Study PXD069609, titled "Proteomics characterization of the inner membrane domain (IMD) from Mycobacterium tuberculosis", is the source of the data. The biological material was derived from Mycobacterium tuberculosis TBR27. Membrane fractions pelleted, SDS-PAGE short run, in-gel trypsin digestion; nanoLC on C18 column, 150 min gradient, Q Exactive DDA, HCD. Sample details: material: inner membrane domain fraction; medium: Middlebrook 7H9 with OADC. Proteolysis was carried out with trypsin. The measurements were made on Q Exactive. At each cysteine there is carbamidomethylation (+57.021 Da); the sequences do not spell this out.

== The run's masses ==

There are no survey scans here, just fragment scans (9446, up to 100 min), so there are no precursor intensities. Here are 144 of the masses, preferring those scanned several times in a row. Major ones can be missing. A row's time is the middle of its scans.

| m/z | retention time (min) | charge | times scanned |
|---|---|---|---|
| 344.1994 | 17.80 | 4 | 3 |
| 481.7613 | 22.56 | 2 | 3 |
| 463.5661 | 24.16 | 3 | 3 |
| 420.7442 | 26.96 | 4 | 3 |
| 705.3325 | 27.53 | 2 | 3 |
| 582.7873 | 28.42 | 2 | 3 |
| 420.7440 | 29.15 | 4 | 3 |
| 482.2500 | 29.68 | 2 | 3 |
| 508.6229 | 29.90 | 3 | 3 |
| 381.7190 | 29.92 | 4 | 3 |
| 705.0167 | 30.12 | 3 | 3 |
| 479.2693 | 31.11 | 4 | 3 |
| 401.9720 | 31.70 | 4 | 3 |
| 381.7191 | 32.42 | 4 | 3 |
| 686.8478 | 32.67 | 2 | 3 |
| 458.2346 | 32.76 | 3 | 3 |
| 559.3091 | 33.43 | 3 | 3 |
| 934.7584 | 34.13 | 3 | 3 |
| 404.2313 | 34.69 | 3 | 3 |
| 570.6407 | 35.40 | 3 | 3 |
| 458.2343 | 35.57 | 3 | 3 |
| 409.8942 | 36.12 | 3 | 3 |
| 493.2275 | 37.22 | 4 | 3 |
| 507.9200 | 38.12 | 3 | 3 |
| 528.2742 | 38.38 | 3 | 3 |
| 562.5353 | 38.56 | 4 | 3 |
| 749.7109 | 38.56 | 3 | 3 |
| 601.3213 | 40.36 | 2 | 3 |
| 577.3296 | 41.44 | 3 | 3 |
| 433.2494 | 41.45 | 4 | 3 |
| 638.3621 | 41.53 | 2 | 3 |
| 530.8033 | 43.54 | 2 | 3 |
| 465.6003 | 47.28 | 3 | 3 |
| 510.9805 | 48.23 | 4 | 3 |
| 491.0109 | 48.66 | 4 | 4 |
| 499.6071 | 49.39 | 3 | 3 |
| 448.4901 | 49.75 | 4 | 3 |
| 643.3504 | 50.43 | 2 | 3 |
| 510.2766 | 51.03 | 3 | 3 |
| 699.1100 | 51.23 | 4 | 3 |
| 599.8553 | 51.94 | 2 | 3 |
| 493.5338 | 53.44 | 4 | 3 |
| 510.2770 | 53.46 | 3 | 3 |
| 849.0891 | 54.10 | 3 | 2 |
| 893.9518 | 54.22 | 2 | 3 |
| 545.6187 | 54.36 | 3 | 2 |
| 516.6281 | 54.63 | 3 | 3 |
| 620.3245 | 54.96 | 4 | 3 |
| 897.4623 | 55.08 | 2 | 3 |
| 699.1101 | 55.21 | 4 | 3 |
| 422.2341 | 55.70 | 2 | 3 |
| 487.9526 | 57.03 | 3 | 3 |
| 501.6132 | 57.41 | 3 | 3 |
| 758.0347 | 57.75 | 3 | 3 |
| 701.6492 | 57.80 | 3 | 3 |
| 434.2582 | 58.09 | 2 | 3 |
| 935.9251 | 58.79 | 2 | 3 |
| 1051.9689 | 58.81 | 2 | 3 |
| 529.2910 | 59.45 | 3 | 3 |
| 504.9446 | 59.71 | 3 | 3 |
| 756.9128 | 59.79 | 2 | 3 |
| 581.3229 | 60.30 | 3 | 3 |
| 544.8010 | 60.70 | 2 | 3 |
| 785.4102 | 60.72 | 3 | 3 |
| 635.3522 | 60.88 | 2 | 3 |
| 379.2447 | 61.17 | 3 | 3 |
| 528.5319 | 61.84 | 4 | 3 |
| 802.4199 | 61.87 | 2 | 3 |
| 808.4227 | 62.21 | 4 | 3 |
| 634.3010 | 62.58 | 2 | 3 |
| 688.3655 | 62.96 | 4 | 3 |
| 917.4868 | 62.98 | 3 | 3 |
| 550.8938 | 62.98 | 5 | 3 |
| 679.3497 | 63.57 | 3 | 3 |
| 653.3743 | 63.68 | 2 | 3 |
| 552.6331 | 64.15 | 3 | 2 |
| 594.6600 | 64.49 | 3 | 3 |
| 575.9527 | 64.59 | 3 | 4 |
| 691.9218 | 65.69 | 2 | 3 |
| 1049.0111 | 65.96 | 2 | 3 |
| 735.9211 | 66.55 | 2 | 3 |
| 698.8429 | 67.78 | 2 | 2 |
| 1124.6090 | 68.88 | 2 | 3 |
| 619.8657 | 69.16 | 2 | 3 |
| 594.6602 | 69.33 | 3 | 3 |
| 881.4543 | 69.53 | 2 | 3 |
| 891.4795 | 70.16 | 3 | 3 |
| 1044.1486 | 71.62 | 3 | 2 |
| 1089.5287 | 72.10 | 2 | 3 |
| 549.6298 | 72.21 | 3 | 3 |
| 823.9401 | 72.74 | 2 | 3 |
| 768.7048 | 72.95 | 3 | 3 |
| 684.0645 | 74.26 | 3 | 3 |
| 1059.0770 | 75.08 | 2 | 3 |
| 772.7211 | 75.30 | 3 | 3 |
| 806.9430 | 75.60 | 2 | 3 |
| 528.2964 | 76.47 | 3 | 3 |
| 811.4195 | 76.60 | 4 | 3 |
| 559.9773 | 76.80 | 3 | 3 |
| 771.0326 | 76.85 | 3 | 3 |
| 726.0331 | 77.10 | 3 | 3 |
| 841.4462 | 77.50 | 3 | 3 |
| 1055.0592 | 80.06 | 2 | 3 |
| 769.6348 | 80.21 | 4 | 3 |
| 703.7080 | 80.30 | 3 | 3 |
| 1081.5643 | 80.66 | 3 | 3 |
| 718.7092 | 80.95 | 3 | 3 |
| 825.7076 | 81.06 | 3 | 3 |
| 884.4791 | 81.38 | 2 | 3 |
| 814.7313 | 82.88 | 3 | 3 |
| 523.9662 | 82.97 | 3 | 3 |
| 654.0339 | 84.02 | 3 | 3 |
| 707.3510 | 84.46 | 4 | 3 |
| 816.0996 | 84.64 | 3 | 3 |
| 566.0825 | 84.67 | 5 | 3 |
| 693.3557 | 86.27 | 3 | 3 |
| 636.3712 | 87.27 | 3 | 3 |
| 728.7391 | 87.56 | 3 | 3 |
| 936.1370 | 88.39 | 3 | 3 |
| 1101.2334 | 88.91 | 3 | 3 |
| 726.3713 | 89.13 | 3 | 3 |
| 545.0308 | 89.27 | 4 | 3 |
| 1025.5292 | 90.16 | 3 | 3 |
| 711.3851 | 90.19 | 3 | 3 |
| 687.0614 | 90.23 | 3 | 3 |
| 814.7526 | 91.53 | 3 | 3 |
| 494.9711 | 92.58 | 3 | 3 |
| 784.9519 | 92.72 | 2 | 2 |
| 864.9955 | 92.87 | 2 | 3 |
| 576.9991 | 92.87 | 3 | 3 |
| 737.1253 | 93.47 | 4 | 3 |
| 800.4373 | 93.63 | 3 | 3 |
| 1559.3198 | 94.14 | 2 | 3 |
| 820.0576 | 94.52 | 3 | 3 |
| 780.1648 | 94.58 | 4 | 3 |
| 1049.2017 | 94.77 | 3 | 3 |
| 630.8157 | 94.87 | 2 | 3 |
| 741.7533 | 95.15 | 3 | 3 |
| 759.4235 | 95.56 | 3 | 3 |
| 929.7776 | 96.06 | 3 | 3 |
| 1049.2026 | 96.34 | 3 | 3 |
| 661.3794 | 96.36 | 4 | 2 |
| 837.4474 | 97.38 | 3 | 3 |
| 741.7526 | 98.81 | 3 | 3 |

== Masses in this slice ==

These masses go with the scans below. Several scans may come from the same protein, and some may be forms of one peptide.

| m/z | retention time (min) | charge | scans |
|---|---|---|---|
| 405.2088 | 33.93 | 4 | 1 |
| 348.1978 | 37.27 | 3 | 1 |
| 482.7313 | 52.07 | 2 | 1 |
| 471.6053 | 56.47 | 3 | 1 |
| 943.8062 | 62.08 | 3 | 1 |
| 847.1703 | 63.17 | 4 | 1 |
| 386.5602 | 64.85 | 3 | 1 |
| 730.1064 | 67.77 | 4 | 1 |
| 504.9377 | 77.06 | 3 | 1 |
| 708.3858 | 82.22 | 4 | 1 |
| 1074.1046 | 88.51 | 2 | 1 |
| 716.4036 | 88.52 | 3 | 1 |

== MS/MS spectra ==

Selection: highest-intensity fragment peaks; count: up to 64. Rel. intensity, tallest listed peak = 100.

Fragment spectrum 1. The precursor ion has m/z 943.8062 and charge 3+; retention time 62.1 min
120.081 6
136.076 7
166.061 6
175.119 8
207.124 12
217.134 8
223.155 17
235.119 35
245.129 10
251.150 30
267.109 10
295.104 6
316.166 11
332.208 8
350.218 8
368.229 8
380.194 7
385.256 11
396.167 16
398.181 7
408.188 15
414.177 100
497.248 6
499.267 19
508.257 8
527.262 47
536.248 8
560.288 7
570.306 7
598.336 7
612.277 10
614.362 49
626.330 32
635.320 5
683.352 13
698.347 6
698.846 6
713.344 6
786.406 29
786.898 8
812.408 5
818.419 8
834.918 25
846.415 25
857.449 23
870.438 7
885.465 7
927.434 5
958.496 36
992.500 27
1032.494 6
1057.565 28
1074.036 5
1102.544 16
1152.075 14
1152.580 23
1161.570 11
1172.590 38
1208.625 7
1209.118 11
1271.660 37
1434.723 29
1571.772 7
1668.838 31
Candidates, best first:
1) FEHLVGYPFAPHYVDVTAGDTQPLR 99%
Source protein: Haloalkane dehalogenase 1 (dhmA1, P9WMS3)
Identified fragments: F immonium at 120.081, Y immonium at 136.076, y(1) at 175.119, PH-CO internal at 207.124, PF-CO internal at 217.134, HL-CO internal at 223.155, PH internal at 235.119, PF internal at 245.129, HL internal at 251.150, EH internal at 267.109, PFA internal at 316.166, HLV internal at 350.218, y(3)-NH3 at 368.229, EHL internal at 380.194, y(3) at 385.256, b(3)-H2O at 396.167, PHY internal at 398.181, YPF internal at 408.188, b(3) at 414.177, PHYV internal at 497.248, a(4) at 499.267, b(4) at 527.262, a(5) at 598.336, PHYVD internal at 612.277, y(5) at 614.362, b(5) at 626.330, b(6) at 683.352, b(12)^2 at 698.347, b(12)^2 13C at 698.846, PFAPHY internal at 713.344, y(7) at 786.406, a(7) at 818.419, y(15)^2 at 834.918, b(7) at 846.415, y(8) at 857.449, y(16)^2 at 870.438, y(9) at 958.496, y(18)^2 at 992.500, y(10) at 1057.565, y(19)^2 at 1074.036, y(20)^2 at 1102.544, y(21)^2 at 1152.075, y(21)^2 13C at 1152.580, b(10) at 1161.570, y(11) at 1172.590, y(22)^2 at 1208.625, y(22)^2 13C at 1209.118, y(12) at 1271.660, y(13) at 1434.723, y(14) at 1571.772, y(15) at 1668.838

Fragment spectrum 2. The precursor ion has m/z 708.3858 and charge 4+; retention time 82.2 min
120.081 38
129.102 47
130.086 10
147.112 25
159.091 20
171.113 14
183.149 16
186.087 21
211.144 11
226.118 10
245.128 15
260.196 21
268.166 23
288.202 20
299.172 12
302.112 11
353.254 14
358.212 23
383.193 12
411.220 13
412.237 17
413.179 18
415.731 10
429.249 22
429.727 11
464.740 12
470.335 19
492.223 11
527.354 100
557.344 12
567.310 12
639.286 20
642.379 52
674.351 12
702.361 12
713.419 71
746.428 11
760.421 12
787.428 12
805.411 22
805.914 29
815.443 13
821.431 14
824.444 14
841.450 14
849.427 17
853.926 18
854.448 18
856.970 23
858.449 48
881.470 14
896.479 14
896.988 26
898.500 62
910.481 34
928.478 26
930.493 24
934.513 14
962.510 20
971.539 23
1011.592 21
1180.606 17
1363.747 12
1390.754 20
Candidates, best first:
1) WDKPFLAIFGYRDPILGQADGPLIK 99%
Source protein: Haloalkane dehalogenase 1 (dhmA1, P9WMS3)
Identified fragments: F immonium at 120.081, y(1)-H2O at 129.102, y(1)-NH3 at 130.086, y(1) at 147.112, W immonium at 159.091, LG internal at 171.113, PI-CO internal at 183.149, GQ internal at 186.087, PI internal at 211.144, PF internal at 245.128, y(2) at 260.196, GPL internal at 268.166, LGQ internal at 299.172, b(2) at 302.112, PFL internal at 358.212, DGPL internal at 383.193, y(8)-H2O^2 at 412.237, b(3)-NH3 at 413.179, PFLA internal at 429.249, b(7)^2 at 429.727, y(4) at 470.335, GYRD internal at 492.223, y(5) at 527.354, y(6) at 642.379, y(7) at 713.419, b(6) at 787.428, b(13)^2 at 805.411, b(13)^2 13C at 805.914, y(8)-NH3 at 824.444, b(14)^2 at 853.926, y(16)^2 at 856.970, b(7) at 858.449, y(9)-NH3 at 881.470, y(9) at 898.500, b(15)^2 at 910.481, y(17)^2 at 930.493, b(8) at 971.539, y(10) at 1011.592

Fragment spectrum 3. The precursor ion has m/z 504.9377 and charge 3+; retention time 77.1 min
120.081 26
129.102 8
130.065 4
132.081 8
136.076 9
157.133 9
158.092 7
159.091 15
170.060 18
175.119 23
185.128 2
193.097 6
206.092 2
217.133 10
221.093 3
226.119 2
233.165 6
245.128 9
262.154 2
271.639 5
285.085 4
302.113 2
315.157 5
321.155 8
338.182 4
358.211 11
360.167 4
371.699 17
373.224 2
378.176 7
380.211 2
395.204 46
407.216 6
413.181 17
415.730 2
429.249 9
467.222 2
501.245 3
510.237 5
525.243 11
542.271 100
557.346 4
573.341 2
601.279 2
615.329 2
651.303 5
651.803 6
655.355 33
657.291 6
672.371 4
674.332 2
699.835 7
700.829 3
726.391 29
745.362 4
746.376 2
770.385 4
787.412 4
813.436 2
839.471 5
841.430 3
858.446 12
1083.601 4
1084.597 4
Against scan 2, the neutral mass is about 1317.72 Da lighter. Recurring here: scan 2's b(2), b(6) and b(7). Moved by the same mass, divided by the ion's charge: scan 2's y(17)^2 to 271.639 (y(4)^2 here).
Candidates, best first:
1) WDKPFLAIFGYR 99%
Source protein: Haloalkane dehalogenase 1 (dhmA1, P9WMS3)
Identified fragments: F immonium at 120.081, Y immonium at 136.076, LA-CO internal at 157.133, y(1)-NH3 at 158.092, W immonium at 159.091, y(1) at 175.119, LA internal at 185.128, GY-CO internal at 193.097, PF-CO internal at 217.133, GY internal at 221.093, PF internal at 245.128, y(4)^2 at 271.639, b(2) at 302.113, y(2)-NH3 at 321.155, y(2) at 338.182, PFL internal at 358.211, KPF internal at 373.224, y(3)-NH3 at 378.176, y(3) at 395.204, b(3)-NH3 at 413.181, PFLA internal at 429.249, b(4)-NH3 at 510.237, y(4)-NH3 at 525.243, y(4) at 542.271, y(5) at 655.355, b(5) at 674.332, y(6) at 726.391, b(6)-NH3 at 770.385, b(6) at 787.412, y(7) at 839.471, b(7)-NH3 at 841.430, b(7) at 858.446, y(9) at 1083.601, y(9) 13C at 1084.597

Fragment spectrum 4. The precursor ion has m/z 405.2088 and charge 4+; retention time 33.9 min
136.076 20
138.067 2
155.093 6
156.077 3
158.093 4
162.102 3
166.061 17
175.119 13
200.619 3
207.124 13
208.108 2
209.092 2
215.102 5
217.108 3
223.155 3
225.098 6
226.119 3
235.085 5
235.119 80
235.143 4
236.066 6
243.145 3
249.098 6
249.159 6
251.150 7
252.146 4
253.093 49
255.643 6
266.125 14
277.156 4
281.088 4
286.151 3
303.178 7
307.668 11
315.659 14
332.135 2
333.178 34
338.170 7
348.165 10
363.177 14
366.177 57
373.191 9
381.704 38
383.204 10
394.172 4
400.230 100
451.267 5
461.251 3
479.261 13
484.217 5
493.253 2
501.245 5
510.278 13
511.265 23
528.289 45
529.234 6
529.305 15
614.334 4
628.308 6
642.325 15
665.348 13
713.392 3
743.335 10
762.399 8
Candidates, best first:
1) IDHLYVDPHQPGAR 99%
Source protein: GDP-mannose 4,6-dehydratase (gmd_2, A0A045IZY2)
Identified fragments: Y immonium at 136.076, y(1)-NH3 at 158.093, y(1) at 175.119, y(4)^2 at 200.619, PH-CO internal at 207.124, VD internal at 215.102, HL-CO internal at 223.155, DH-CO internal at 225.098, QP internal at 226.119, PH internal at 235.119, LY-CO internal at 249.159, HL internal at 251.150, DH internal at 253.093, HQ internal at 266.125, LY internal at 277.156, y(3)-NH3 at 286.151, y(3) at 303.178, y(6)^2 at 333.178, b(3)-H2O at 348.165, PHQ internal at 363.177, b(3) at 366.177, y(7)-NH3^2 at 373.191, y(7)^2 at 381.704, y(4)-NH3 at 383.204, y(4) at 400.230, a(4) at 451.267, b(4)-H2O at 461.251, b(4) at 479.261, y(5)-NH3 at 511.265, y(5) at 528.289, DHLY internal at 529.234, a(5) at 614.334, b(5) at 642.325, y(6) at 665.348, y(7) at 762.399

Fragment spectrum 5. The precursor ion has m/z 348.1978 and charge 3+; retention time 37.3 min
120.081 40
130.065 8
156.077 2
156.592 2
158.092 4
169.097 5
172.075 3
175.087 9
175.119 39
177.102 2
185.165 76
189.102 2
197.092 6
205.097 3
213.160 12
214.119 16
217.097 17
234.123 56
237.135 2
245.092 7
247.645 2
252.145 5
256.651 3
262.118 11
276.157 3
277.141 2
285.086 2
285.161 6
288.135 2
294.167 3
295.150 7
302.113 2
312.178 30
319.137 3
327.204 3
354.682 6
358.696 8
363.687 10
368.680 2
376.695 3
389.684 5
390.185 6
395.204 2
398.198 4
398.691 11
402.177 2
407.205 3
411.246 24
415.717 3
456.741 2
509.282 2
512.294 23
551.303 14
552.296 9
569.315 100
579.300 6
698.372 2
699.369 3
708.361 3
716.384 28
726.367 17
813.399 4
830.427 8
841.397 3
Candidates, best first:
1) LVNFGTVHR 99%
Source protein: Haloalkane dehalogenase 1 (dhmA1, P9WMS3)
Identified fragments: F immonium at 120.081, y(2)^2 at 156.592, y(1)-NH3 at 158.092, y(1) at 175.119, FG-CO internal at 177.102, a(2) at 185.165, FG internal at 205.097, b(2) at 213.160, VN internal at 214.119, NF-CO internal at 234.123, VH internal at 237.135, y(4)-H2O^2 at 247.645, y(4)^2 at 256.651, NF internal at 262.118, y(5)-H2O^2 at 276.157, y(5)^2 at 285.161, y(2)-H2O at 294.167, y(2)-NH3 at 295.150, y(2) at 312.178, NFG internal at 319.137, b(3) at 327.204, y(6)^2 at 358.696, GTVH internal at 395.204, y(7)-NH3^2 at 407.205, y(3) at 411.246, y(7)^2 at 415.717, y(8)-NH3^2 at 456.741, y(4) at 512.294, y(5)-H2O at 551.303, y(5) at 569.315, y(6)-H2O at 698.372, y(6) at 716.384, y(7)-NH3 at 813.399, y(7) at 830.427

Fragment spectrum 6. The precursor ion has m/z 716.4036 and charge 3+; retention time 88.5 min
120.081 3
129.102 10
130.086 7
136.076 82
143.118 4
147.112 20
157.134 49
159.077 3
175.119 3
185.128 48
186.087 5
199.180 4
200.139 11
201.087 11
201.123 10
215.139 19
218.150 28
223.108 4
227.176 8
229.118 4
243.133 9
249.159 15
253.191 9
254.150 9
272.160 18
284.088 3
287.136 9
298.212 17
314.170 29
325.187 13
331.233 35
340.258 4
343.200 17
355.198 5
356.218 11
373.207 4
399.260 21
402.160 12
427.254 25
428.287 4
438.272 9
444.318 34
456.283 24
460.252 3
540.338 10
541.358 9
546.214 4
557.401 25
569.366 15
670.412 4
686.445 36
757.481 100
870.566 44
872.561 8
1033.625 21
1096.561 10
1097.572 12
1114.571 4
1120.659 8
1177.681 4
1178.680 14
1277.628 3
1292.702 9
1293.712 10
Candidates, best first:
1) ALITGITGQDGSYLAELLLAK 99%
Source protein: GDP-mannose 4,6-dehydratase (gmd_2, A0A045IZY2)
Identified fragments: y(1)-H2O at 129.102, y(1)-NH3 at 130.086, Y immonium at 136.076, y(1) at 147.112, a(2) at 157.134, TG internal at 159.077, b(2) at 185.128, GQ internal at 186.087, LI-CO internal at 199.180, y(2)-H2O at 200.139, AE internal at 201.087, y(2)-NH3 at 201.123, IT internal at 215.139, y(2) at 218.150, LI internal at 227.176, EL internal at 243.133, ITG-H2O internal at 254.150, ITG internal at 272.160, TGQ internal at 287.136, b(3) at 298.212, LAE internal at 314.170, y(3) at 331.233, LLL internal at 340.258, ELL internal at 356.218, TGIT internal at 373.207, b(4) at 399.260, TGQD internal at 402.160, LAEL internal at 427.254, a(5) at 428.287, b(5)-H2O at 438.272, y(4) at 444.318, b(5) at 456.283, y(5) at 557.401, b(6) at 569.366, b(7) at 670.412, y(6) at 686.445, y(7) at 757.481, y(8) at 870.566, y(9) at 1033.625, b(12)-H2O at 1096.561, b(12)-H2O 13C at 1097.572, b(12) at 1114.571, y(10) at 1120.659, y(11) at 1177.681, b(13) at 1277.628, y(12) at 1292.702, y(12) 13C at 1293.712

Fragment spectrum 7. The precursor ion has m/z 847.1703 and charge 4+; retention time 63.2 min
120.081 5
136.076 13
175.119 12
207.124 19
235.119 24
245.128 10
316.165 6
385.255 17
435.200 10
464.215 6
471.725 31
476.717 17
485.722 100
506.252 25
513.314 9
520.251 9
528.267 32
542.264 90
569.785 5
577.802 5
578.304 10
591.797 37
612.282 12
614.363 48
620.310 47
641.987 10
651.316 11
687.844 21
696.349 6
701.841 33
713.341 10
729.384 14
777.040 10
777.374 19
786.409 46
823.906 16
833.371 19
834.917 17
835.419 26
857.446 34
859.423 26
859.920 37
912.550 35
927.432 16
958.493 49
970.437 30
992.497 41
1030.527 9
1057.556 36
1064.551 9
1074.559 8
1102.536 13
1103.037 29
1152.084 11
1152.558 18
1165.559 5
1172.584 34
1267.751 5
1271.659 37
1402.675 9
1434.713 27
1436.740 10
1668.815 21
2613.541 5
Against scan 1, this peptide measures about 556.26 Da heavier. Recurring here: that scan's y(11), y(12), y(13), y(15), y(15)^2, y(18)^2, y(20)^2 and y(21)^2. Shifted by that mass: scan 1's b(3) to 970.437 (b(8) here), b(7) to 1402.675 (b(12) here).
Candidates, best first:
1) TPDSRFEHLVGYPFAPHYVDVTAGDTQPLR 99%
Source protein: Haloalkane dehalogenase 1 (dhmA1, P9WMS3)
Identified fragments: F immonium at 120.081, Y immonium at 136.076, y(1) at 175.119, PH-CO internal at 207.124, PH internal at 235.119, PF internal at 245.128, PFA internal at 316.165, y(3) at 385.255, b(8)-H2O^2 at 476.717, b(8)^2 at 485.722, y(4) at 513.314, SRFE internal at 520.251, b(9)^2 at 542.264, b(10)^2 at 591.797, PHYVD internal at 612.282, y(5) at 614.363, b(11)^2 at 620.310, b(17)^3 at 651.316, b(12)^2 at 701.841, PFAPHY internal at 713.341, y(6) at 729.384, b(20)^3 at 777.040, b(20)^3 13C at 777.374, y(7) at 786.409, b(14)^2 at 823.906, b(7) at 833.371, y(15)^2 at 834.917, y(15)^2 13C at 835.419, y(8) at 857.446, b(15)^2 at 859.423, b(15)^2 13C at 859.920, y(9) at 958.493, b(8) at 970.437, y(18)^2 at 992.497, y(10) at 1057.556, y(20)^2 at 1102.536, y(20)^2 13C at 1103.037, y(21)^2 at 1152.084, b(10)-NH3 at 1165.559, y(11) at 1172.584, y(12) at 1271.659, b(12) at 1402.675, y(13) at 1434.713, y(15) at 1668.815

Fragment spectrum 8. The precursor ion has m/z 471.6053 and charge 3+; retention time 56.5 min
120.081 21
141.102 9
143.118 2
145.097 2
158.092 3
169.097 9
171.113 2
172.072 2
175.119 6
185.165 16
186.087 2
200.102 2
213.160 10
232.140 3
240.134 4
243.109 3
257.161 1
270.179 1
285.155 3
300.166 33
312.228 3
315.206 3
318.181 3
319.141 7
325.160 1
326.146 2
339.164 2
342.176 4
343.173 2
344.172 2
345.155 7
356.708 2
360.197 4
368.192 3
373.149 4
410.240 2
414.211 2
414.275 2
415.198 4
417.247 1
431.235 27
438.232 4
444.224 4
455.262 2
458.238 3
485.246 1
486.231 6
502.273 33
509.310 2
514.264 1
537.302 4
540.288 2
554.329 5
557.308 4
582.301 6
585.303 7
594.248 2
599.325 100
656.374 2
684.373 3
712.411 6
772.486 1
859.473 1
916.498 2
Candidates, best first:
1) LVVANGFLPAAQGR 99%
Source protein: Haloalkane dehalogenase 1 (dhmA1, P9WMS3)
Identified fragments: F immonium at 120.081, PA-CO internal at 141.102, VA-CO internal at 143.118, y(1)-NH3 at 158.092, PA internal at 169.097, VA internal at 171.113, NG internal at 172.072, y(1) at 175.119, a(2) at 185.165, AN internal at 186.087, AQ internal at 200.102, b(2) at 213.160, y(2) at 232.140, PAA internal at 240.134, ANG internal at 243.109, VVA internal at 270.179, VAN internal at 285.155, y(6)^2 at 300.166, b(3) at 312.228, GFL internal at 318.181, NGF internal at 319.141, VANG internal at 342.176, y(3)-NH3 at 343.173, y(7)^2 at 356.708, y(3) at 360.197, PAAQ internal at 368.192, y(4)-NH3 at 414.211, y(4) at 431.235, y(5)-NH3 at 485.246, y(5) at 502.273, b(6)-NH3 at 537.302, b(6) at 554.329, y(6)-NH3 at 582.301, y(6) at 599.325, b(7)-NH3 at 684.373, y(7) at 712.411, y(8) at 859.473, y(9) at 916.498

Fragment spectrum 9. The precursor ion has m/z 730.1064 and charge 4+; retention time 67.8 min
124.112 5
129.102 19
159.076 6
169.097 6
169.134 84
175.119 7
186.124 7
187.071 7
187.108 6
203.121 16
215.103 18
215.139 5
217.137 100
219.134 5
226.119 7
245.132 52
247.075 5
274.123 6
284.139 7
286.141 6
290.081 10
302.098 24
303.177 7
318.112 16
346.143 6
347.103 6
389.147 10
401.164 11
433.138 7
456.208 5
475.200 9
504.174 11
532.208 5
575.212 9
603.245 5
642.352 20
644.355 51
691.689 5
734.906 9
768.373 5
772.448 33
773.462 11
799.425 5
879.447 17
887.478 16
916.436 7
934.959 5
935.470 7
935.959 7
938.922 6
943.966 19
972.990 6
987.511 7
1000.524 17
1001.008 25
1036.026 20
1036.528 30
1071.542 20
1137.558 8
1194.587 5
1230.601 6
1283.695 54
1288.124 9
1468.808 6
Candidates, best first:
1) IMVDADMAALECEGKPWIDKPMIAGR 99%
Source protein: GDP-mannose 4,6-dehydratase (gmd_2, A0A045IZY2)
Identified fragments: DA-CO internal at 159.076, y(1) at 175.119, GK internal at 186.124, DA internal at 187.071, VD-CO internal at 187.108, VD internal at 215.103, a(2) at 217.137, b(2) at 245.132, DM internal at 247.075, MAA internal at 274.123, PW internal at 284.139, VDA internal at 286.141, EC internal at 290.081, DAD internal at 302.098, y(3) at 303.177, ADM internal at 318.112, MVD internal at 346.143, CEG internal at 347.103, ADMA internal at 389.147, VDAD internal at 401.164, DADM internal at 433.138, CEGK internal at 475.200, LECE internal at 532.208, y(11)^2 at 642.352, y(6) at 644.355, y(13)^2 at 734.906, y(7) at 772.448, y(7) 13C at 773.462, y(14)^2 at 799.425, y(15)^2 at 879.447, y(8) at 887.478, y(16)-H2O^2 at 934.959, y(16)-H2O^2 13C at 935.470, y(16)-H2O^2 13C2 at 935.959, y(16)^2 at 943.966, y(18)^2 at 1036.026, y(18)^2 13C at 1036.528, y(19)^2 at 1071.542, y(21)^2 at 1194.587, y(11) at 1283.695, y(13) at 1468.808

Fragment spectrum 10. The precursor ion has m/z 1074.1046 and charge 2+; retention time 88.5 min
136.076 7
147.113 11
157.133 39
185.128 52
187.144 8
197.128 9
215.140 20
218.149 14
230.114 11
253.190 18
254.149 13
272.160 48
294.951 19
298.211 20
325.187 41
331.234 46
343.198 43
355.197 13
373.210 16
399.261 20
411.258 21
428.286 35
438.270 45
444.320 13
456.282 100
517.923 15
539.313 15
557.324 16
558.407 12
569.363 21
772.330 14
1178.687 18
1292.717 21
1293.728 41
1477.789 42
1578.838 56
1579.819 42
The same neutral mass as scan 6, in a different charge state and at about the same time. The peaks in common include scan 6's b(4), b(5), b(6), y(1), y(2), y(3), y(4) and y(12).
Candidates, best first:
1) ALITGITGQDGSYLAELLLAK 99%
Source protein: GDP-mannose 4,6-dehydratase (gmd_2, A0A045IZY2)
Identified fragments: Y immonium at 136.076, y(1) at 147.113, a(2) at 157.133, b(2) at 185.128, IT-CO internal at 187.144, IT-H2O internal at 197.128, IT internal at 215.140, y(2) at 218.149, ITG-H2O internal at 254.149, ITG internal at 272.160, b(3) at 298.211, y(3) at 331.234, TGIT internal at 373.210, b(4) at 399.261, a(5) at 428.286, b(5)-H2O at 438.270, y(4) at 444.320, b(5) at 456.282, b(6) at 569.363, y(12) at 1292.717, y(14) at 1477.789, y(15) at 1578.838, y(15) 13C at 1579.819

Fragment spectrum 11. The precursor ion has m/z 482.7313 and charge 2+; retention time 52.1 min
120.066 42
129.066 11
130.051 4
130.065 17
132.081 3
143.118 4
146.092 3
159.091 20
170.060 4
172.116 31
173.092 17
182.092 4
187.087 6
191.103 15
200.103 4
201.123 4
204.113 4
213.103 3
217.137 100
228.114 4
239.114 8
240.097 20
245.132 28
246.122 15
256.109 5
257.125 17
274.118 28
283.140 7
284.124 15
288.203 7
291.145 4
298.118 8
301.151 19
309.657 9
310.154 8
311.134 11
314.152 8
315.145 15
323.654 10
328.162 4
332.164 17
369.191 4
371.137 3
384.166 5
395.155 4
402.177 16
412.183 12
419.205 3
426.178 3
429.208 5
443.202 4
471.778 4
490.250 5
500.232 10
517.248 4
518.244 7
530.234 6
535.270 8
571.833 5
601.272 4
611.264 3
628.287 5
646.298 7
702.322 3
Candidates, best first:
1) MLSWQQAT 99%
Source protein: Haloalkane dehalogenase 1 (dhmA1, P9WMS3)
Identified fragments: y(1) at 120.066, W immonium at 159.091, y(2)-H2O at 173.092, y(2) at 191.103, QA internal at 200.103, LS internal at 201.123, a(2) at 217.137, b(2) at 245.132, SW-CO internal at 246.122, SW-H2O internal at 256.109, QQ internal at 257.125, SW internal at 274.118, y(3)-H2O at 301.151, b(3)-H2O at 314.152, WQ internal at 315.145, QQA internal at 328.162, b(3) at 332.164, SWQ-H2O internal at 384.166, SWQ internal at 402.177, y(4)-H2O at 429.208, WQQ internal at 443.202, a(4) at 490.250, b(4)-H2O at 500.232, b(4) at 518.244, SWQQ internal at 530.234, b(5)-H2O at 628.287, b(5) at 646.298, y(6)-H2O at 702.322

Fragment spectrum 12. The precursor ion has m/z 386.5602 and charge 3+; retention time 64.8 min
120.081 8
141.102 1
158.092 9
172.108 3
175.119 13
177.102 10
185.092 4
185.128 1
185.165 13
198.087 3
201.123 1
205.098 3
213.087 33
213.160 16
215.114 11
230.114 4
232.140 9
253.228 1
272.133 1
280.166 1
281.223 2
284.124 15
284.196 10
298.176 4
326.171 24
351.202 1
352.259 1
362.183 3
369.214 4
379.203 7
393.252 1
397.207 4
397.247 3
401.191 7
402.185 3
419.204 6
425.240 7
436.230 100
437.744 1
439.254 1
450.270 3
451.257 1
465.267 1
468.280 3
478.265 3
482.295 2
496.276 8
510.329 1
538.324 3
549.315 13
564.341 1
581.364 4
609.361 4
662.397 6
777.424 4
Candidates, best first:
1) VLAPDLIGFGR 99%
Source protein: Haloalkane dehalogenase 1 (dhmA1, P9WMS3)
Identified fragments: F immonium at 120.081, y(1)-NH3 at 158.092, y(1) at 175.119, GF-CO internal at 177.102, PD-CO internal at 185.092, LA internal at 185.128, a(2) at 185.165, GF internal at 205.098, PD internal at 213.087, b(2) at 213.160, y(2)-NH3 at 215.114, y(2) at 232.140, APD internal at 284.124, b(3) at 284.196, PDL internal at 326.171, y(3)-NH3 at 362.183, LAPD internal at 397.207, y(4)-NH3 at 419.204, y(4) at 436.230, y(8)^2 at 437.744, PDLI internal at 439.254, a(5) at 468.280, b(5)-H2O at 478.265, b(5) at 496.276, y(5) at 549.315, a(6) at 581.364, b(6) at 609.361, y(6) at 662.397, y(7) at 777.424

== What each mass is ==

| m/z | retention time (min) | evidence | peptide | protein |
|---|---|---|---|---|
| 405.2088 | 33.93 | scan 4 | IDHLYVDPHQPGAR | GDP-mannose 4,6-dehydratase (A0A045IZY2) |
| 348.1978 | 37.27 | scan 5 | LVNFGTVHR | dhmA1 |
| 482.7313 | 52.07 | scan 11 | MLSWQQAT | dhmA1 |
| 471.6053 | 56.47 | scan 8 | LVVANGFLPAAQGR | dhmA1 |
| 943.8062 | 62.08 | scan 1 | FEHLVGYPFAPHYVDVTAGDTQPLR | dhmA1 |
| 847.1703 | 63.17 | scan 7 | TPDSRFEHLVGYPFAPHYVDVTAGDTQPLR | dhmA1 |
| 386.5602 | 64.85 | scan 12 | VLAPDLIGFGR | dhmA1 |
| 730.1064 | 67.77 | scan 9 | IMVDADMAALECEGKPWIDKPMIAGR | GDP-mannose 4,6-dehydratase (A0A045IZY2) |
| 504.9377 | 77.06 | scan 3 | WDKPFLAIFGYR | dhmA1 |
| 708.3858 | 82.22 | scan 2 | WDKPFLAIFGYRDPILGQADGPLIK | dhmA1 |
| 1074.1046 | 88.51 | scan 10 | ALITGITGQDGSYLAELLLAK | GDP-mannose 4,6-dehydratase (A0A045IZY2) |
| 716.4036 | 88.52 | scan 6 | ALITGITGQDGSYLAELLLAK | GDP-mannose 4,6-dehydratase (A0A045IZY2) |

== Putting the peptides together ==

- Scans 1, 2, 3, 5, 7, 8, 11 and 12: 8 peptides of Haloalkane dehalogenase 1 (dhmA1, P9WMS3). These scans cover residues 6-35, 76-86, 143-156, 179-187, 238-262 and 293-300 of its 300 residues.
- Scans 4, 6, 9 and 10: 3 peptides of GDP-mannose 4,6-dehydratase (gmd_2, A0A045IZY2). These scans cover residues 4-24, 43-56 and 314-339 of its 340 residues.